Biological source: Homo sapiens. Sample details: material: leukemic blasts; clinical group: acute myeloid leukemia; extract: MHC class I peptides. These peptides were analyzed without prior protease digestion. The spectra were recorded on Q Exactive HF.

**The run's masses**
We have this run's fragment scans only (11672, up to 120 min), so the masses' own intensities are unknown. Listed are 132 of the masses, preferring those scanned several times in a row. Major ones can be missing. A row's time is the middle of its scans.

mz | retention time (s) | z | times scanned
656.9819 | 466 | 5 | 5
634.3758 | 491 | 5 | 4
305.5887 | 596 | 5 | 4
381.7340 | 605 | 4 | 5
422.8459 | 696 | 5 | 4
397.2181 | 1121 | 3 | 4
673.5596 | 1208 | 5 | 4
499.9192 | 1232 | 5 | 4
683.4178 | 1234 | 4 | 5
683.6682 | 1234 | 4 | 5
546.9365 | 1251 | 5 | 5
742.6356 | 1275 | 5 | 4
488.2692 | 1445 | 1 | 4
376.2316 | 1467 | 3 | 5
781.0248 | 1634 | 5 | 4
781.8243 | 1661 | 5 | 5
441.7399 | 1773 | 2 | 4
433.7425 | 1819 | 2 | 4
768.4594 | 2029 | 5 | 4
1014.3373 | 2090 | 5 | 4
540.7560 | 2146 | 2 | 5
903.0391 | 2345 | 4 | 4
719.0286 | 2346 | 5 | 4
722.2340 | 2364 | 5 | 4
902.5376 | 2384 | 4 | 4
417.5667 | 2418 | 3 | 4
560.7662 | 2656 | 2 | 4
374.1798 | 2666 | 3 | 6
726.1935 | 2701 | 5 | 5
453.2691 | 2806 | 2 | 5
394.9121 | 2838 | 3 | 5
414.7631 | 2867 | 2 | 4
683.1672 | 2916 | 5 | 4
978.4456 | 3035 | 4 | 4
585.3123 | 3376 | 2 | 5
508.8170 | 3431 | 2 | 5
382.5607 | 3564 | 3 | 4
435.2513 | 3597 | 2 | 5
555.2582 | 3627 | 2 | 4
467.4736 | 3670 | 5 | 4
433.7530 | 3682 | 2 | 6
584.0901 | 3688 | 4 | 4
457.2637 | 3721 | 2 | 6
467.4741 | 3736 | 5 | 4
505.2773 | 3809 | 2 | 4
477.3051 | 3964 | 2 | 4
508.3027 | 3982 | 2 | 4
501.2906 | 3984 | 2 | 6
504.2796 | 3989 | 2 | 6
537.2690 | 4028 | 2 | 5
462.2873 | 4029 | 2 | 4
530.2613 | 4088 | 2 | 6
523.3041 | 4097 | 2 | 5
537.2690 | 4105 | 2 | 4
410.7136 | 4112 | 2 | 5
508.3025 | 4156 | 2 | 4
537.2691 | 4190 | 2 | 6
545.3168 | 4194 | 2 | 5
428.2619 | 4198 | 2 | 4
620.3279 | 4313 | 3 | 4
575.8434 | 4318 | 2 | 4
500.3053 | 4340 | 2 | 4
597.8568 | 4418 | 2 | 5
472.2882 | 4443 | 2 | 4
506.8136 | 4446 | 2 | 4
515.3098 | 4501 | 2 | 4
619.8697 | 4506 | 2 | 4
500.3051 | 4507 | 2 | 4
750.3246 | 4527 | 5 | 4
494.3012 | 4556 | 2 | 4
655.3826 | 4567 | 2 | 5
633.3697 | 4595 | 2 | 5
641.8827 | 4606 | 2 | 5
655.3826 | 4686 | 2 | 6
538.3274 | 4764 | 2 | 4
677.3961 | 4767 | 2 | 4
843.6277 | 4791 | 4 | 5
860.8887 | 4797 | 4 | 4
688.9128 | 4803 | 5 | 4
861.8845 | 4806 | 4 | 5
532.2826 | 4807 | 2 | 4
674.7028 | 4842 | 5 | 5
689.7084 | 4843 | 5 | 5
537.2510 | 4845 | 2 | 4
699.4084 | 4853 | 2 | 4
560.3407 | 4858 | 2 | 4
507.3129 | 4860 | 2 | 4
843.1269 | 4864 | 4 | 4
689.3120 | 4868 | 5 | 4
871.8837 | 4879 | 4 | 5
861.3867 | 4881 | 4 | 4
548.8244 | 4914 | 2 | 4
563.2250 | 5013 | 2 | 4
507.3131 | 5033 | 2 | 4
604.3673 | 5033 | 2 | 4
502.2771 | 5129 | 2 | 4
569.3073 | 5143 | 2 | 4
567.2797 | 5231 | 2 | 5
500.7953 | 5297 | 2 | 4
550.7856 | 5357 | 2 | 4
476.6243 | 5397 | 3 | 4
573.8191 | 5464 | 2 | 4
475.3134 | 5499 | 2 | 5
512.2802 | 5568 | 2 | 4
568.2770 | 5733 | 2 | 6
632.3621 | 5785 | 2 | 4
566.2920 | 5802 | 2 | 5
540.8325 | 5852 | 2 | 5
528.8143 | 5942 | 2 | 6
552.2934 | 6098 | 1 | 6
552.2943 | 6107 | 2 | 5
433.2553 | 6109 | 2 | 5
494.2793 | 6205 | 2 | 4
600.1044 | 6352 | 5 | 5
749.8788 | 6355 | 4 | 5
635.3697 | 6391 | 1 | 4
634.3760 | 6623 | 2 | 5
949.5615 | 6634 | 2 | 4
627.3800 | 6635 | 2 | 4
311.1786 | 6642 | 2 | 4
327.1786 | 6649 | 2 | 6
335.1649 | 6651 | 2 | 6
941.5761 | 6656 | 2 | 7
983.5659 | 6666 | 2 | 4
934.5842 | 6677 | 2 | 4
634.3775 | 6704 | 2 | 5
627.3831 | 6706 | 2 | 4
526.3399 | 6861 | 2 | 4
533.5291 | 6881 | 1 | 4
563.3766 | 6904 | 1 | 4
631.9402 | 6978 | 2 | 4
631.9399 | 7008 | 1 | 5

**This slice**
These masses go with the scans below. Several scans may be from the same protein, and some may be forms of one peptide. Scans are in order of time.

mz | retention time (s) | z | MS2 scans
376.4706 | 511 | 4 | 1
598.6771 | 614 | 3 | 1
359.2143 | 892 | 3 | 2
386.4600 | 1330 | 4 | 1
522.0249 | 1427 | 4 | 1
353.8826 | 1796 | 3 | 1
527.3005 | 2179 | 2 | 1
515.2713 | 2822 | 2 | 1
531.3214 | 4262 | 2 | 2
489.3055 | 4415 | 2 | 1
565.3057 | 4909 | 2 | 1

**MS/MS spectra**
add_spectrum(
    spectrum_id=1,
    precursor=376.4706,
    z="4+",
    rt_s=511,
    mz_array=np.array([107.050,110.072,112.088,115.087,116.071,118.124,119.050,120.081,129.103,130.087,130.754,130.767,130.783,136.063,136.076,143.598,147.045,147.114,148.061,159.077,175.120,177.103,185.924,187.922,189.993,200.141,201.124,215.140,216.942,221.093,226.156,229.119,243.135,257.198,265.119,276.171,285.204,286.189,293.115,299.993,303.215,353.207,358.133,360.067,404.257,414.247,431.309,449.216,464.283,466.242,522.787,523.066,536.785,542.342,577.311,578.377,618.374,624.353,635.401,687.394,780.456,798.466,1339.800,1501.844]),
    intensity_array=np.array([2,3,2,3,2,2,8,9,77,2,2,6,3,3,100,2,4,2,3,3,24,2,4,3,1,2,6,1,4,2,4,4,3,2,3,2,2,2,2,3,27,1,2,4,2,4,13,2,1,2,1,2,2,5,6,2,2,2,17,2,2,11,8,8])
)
Putative IDs: {"YERKKYGFKKR": 0.99}
Ions assigned:
112.088 imm(R-NH3)
120.081 imm(F)
136.076 imm(Y)
143.598 y2-NH3++
175.120 y1
221.093 internal YG
257.198 internal KK
265.119 a2
276.171 internal FK
285.204 y2-H2O
286.189 y2-NH3
293.115 b2
303.215 y2
353.207 b5++
404.257 y9+++
414.247 internal ERK
431.309 y3
449.216 b3
536.785 b8++
542.342 internal ERKK
577.311 b4
578.377 y4
618.374 y5-NH3
635.401 y5
687.394 b5-H2O
798.466 y6
1339.800 y10

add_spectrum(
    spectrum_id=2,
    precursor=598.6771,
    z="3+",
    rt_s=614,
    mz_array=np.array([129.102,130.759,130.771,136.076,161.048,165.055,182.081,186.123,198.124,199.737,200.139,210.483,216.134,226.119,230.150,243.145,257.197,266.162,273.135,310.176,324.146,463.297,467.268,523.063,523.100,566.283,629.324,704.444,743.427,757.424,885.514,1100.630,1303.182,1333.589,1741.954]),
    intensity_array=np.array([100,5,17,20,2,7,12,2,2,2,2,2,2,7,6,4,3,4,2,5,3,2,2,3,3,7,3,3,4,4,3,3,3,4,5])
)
Putative IDs: {"KNWHKSKKKAFTKY": 0.99}
Ions assigned:
136.076 imm(Y)
182.081 y1
226.119 b2-NH3
243.145 b2
310.176 y2
566.283 b4
629.324 y5
757.424 y6
885.514 y7

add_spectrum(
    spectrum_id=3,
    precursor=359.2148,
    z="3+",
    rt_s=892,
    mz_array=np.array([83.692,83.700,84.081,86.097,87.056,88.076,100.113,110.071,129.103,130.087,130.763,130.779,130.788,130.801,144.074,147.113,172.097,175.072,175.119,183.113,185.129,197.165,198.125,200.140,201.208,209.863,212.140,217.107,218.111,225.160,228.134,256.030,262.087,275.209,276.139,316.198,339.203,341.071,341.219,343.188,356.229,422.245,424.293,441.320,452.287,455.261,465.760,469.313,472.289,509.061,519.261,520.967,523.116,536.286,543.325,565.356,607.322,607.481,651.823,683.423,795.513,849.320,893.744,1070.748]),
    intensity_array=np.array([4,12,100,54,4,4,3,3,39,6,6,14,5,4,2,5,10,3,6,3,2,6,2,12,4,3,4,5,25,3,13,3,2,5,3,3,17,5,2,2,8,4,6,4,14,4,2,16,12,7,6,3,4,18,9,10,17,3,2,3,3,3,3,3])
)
Putative IDs: {"KLNIANM[Oxidation]KK": 0.99}
Ions assigned:
84.081 imm(K-NH3)
86.097 imm(L/I)
87.056 imm(N)
129.103 y1-H2O
130.087 y1-NH3
147.113 y1
225.160 b2-NH3
275.209 y2
339.203 b3-NH3
341.219 internal LNI
356.229 b3
422.245 y3
441.320 a4
452.287 b4-NH3
465.760 y8-NH3++
469.313 b4
472.289 y4-CH4SO
519.261 y4-NH3
536.286 y4
543.325 y5-CH4SO
607.322 y5

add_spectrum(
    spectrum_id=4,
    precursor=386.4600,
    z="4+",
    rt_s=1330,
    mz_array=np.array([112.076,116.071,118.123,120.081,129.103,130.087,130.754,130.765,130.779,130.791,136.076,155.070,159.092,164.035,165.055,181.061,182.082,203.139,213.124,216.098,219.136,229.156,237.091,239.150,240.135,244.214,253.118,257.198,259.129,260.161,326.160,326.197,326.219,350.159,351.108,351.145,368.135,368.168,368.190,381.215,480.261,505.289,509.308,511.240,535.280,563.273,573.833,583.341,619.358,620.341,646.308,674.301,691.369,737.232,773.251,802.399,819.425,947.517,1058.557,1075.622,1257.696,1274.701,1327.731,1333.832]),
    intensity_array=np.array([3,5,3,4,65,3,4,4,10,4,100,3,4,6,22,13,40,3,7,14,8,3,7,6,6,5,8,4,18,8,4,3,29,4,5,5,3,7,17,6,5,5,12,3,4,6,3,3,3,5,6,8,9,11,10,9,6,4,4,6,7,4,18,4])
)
Putative IDs: {"SQWRGYKQKKAY": 0.99}
Ions assigned:
136.076 imm(Y)
159.092 imm(W)
182.082 y1
216.098 b2
253.118 y2
381.215 y3
505.289 internal RGYK
509.308 y4
563.273 internal WRGY
620.341 y5-NH3
1327.731 y10

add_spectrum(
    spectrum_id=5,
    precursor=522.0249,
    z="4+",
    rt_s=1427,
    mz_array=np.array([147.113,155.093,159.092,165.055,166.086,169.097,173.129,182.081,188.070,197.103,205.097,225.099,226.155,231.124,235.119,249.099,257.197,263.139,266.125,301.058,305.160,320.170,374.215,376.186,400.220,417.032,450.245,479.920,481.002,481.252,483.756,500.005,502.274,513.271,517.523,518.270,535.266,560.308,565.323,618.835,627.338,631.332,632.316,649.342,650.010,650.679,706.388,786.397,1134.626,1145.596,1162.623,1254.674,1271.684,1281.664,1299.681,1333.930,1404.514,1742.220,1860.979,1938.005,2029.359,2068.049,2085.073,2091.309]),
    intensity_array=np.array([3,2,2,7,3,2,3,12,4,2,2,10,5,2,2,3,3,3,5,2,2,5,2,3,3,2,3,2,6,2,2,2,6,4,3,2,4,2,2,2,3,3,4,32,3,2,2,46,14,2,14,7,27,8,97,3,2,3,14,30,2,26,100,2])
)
Putative IDs: {"HSPARRFGGPVHHQAQRF": 0.90}
Ions assigned:
166.086 y1
169.097 internal PA
197.103 a2
205.097 internal FG
225.099 b2
266.125 internal HQ
305.160 y2-NH3
450.245 y3
483.756 b9++
517.523 precursor-H2O++++
632.316 y5-NH3
649.342 y5
650.010 y17+++
786.397 y6
1134.626 a11
1145.596 b11-NH3
1162.623 b11
1271.684 a12
1281.664 b12-H2O
1299.681 b12
1860.979 y16
2085.073 precursor

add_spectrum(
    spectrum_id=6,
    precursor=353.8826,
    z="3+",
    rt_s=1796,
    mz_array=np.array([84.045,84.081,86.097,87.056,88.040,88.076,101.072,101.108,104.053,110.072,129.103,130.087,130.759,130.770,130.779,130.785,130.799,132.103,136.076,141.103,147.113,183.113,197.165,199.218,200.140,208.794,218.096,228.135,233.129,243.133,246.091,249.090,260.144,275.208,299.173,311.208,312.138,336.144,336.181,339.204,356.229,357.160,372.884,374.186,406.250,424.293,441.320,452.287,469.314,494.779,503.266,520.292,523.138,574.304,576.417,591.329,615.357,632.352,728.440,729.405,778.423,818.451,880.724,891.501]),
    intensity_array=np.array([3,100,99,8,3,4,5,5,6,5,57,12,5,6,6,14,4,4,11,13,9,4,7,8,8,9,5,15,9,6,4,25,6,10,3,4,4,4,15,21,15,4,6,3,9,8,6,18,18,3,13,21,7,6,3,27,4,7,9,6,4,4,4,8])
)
Compared with scan 3, this peptide measures about 16.00 Da lighter. The peaks in common include that scan's b3, b4, y1 and y2. Moved by the same mass: scan 3's y3 to 406.250, y4 to 520.292, y5 to 591.329.
Putative IDs: {"KLNIANMKK": 0.99}
Ions assigned:
84.081 imm(K-NH3)
86.097 imm(L/I)
87.056 imm(N)
101.108 a1
104.053 imm(M)
129.103 y1-H2O
130.087 y1-NH3
147.113 y1
275.208 y2
299.173 internal NIA
339.204 b3-NH3
356.229 b3
374.186 internal NMK
406.250 y3
441.320 a4
452.287 b4-NH3
469.314 b4
503.266 y4-NH3
520.292 y4
574.304 y5-NH3
591.329 y5
818.451 y7

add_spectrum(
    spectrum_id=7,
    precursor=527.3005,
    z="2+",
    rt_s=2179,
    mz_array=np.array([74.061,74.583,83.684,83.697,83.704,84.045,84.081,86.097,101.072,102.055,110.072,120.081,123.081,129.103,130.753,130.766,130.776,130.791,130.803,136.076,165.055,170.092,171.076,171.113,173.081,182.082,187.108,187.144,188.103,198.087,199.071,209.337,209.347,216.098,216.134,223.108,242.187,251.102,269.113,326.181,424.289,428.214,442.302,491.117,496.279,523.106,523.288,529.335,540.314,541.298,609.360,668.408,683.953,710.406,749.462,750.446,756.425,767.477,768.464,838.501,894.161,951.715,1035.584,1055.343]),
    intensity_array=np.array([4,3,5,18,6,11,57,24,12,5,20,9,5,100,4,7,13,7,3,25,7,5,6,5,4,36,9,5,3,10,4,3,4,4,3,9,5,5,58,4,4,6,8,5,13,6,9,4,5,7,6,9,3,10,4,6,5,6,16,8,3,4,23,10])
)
Putative IDs: {"QSKTIKVSY": 0.99}
Ions assigned:
74.061 imm(T)
84.045 imm(Q-NH3)
84.081 imm(K-NH3)
86.097 imm(L/I)
101.072 a1
136.076 imm(Y)
182.082 y1
188.103 a2
198.087 b2-H2O
199.071 b2-NH3
216.098 b2
251.102 y2-H2O
269.113 y2
326.181 b3-H2O
428.214 b4-NH3
442.302 internal TIKV
496.279 y4
540.314 b5-H2O
541.298 b5-NH3
609.360 y5
668.408 b6-H2O
710.406 y6
767.477 b7-H2O
768.464 b7-NH3
838.501 y7

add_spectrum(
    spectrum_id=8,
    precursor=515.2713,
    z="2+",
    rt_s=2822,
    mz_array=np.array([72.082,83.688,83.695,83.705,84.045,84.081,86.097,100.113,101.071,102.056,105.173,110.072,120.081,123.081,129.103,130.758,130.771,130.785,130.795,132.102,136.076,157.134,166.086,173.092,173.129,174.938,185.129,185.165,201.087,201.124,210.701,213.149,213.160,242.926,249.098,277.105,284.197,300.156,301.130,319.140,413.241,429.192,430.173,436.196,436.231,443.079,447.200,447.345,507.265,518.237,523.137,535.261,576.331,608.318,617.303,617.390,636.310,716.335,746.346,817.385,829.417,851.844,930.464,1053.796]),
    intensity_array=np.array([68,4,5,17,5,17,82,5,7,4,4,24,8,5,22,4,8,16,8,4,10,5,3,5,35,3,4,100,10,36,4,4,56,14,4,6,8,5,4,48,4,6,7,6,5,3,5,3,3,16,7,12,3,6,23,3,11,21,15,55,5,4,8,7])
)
Putative IDs: {"VLAEVAQHY": 0.99}
Ions assigned:
72.082 imm(V)
84.045 imm(E-H2O)
86.097 imm(L/I)
101.071 imm(Q)
102.056 imm(E)
110.072 imm(H)
136.076 imm(Y)
157.134 internal LA-CO
173.092 internal AE-CO
185.129 internal LA
185.165 a2
201.087 internal AE
213.160 b2
284.197 b3
300.156 internal AEV
301.130 y2-H2O
319.140 y2
413.241 b4
430.173 y3-NH3
436.231 internal VAQH
447.200 y3
518.237 y4
617.303 y5
746.346 y6
817.385 y7
930.464 y8

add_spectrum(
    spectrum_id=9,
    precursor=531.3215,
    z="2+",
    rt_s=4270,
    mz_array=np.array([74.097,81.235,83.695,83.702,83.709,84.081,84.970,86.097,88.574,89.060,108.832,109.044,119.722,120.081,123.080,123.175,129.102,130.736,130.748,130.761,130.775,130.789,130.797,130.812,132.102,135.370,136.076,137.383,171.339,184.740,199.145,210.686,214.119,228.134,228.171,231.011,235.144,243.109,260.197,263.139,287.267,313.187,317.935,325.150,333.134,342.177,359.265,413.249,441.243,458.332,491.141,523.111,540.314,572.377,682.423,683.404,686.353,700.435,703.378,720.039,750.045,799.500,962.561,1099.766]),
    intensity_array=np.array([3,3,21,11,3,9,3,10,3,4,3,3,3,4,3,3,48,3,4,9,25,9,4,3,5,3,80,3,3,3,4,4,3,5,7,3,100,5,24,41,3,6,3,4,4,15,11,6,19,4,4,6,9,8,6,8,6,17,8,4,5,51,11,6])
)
Putative IDs: {"VYVQNVVKL": 0.99}
Ions assigned:
84.081 imm(K-NH3)
86.097 imm(L/I)
132.102 y1
136.076 imm(Y)
199.145 internal VV
214.119 internal NV
228.134 internal VQ
228.171 internal VK
235.144 a2
243.109 internal QN
260.197 y2
263.139 b2
313.187 internal NVV
342.177 internal VQN
359.265 y3
441.243 internal VQNV
458.332 y4
572.377 y5
683.404 y6-NH3
686.353 b6-NH3
700.435 y6
703.378 b6
799.500 y7
962.561 y8

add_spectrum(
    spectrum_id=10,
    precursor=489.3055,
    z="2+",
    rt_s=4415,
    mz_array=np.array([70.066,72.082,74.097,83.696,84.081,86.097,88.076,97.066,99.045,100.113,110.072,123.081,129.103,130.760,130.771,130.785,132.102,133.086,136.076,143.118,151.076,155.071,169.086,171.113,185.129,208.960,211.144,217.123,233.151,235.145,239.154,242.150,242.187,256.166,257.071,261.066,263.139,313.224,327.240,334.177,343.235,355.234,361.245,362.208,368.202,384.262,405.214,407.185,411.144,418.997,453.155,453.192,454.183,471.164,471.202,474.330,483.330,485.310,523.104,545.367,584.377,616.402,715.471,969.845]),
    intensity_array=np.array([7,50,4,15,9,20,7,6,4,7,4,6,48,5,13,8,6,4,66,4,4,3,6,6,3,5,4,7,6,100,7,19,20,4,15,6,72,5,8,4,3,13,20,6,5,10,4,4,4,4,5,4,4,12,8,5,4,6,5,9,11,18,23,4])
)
Putative IDs: {"VYVAALKTL": 0.99}
Ions assigned:
72.082 imm(V)
84.081 imm(K-NH3)
86.097 imm(L/I)
132.102 y1
136.076 imm(Y)
143.118 internal VA-CO
171.113 internal VA
185.129 internal AL
233.151 y2
235.145 a2
242.150 internal VAA
242.187 internal LK
256.166 internal AAL
263.139 b2
313.224 internal ALK
334.177 internal YVA
343.235 y3-H2O
355.234 internal VAAL
361.245 y3
362.208 b3
384.262 internal AALK
405.214 internal YVAA
474.330 y4
545.367 y5
616.402 y6
715.471 y7

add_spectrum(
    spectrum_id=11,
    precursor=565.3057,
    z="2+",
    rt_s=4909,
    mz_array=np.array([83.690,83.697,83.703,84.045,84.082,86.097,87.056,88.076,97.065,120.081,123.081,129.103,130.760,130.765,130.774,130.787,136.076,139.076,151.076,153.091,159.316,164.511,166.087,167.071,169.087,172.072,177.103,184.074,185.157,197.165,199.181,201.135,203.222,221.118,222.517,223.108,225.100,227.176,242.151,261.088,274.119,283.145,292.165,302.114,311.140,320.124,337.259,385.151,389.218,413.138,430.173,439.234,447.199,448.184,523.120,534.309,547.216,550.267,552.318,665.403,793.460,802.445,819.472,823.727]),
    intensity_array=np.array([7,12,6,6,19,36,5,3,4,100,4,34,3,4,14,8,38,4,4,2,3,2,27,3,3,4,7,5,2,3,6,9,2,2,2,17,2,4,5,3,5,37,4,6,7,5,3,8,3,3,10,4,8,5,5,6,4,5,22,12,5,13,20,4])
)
Putative IDs: {"FYKLIQNGF": 0.99}
Ions assigned:
84.045 imm(Q-NH3)
84.082 imm(K-NH3)
86.097 imm(L/I)
87.056 imm(N)
120.081 imm(F)
136.076 imm(Y)
166.087 y1
172.072 internal NG
199.181 internal LI-CO
223.108 y2
227.176 internal LI
242.151 internal IQ
283.145 a2
292.165 internal YK
311.140 b2
320.124 y3-NH3
439.234 b3
447.199 y4-H2O
448.184 y4-NH3
534.309 b4-H2O
552.318 b4
665.403 b5
793.460 b6
802.445 y7-NH3
819.472 y7

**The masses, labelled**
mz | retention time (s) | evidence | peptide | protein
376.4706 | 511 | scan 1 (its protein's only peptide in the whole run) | YERKKYGFKKR | PHF5A (rests on one peptide)
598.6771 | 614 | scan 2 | KNWHKSKKKAFTKY | RPL3
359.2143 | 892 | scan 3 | KLNIANM[Oxidation]KK | NECAP2
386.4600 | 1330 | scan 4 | SQWRGYKQKKAY | IQGAP1
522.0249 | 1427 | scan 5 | HSPARRFGGPVHHQAQRF | ELAVL1
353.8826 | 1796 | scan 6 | KLNIANMKK | NECAP2
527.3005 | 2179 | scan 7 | QSKTIKVSY | ELAVL1
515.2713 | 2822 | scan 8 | VLAEVAQHY | IQGAP1
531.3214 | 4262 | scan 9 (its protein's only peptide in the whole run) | VYVQNVVKL | AP3D1 (rests on one peptide)
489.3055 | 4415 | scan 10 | VYVAALKTL | MAP3K1
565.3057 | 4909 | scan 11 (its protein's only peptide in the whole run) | FYKLIQNGF | FLT3 (rests on one peptide)

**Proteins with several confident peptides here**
- Scans 4 and 8: 2 peptides of Ras GTPase-activating-like protein IQGAP1 (IQGAP1, P46940). These scans cover residues 571-579 and 784-795 of its 1657 residues.
- Scans 5 and 7: 2 peptides of ELAV-like protein 1 (ELAVL1, Q15717). These scans cover residues 87-95 and 201-218 of its 326 residues.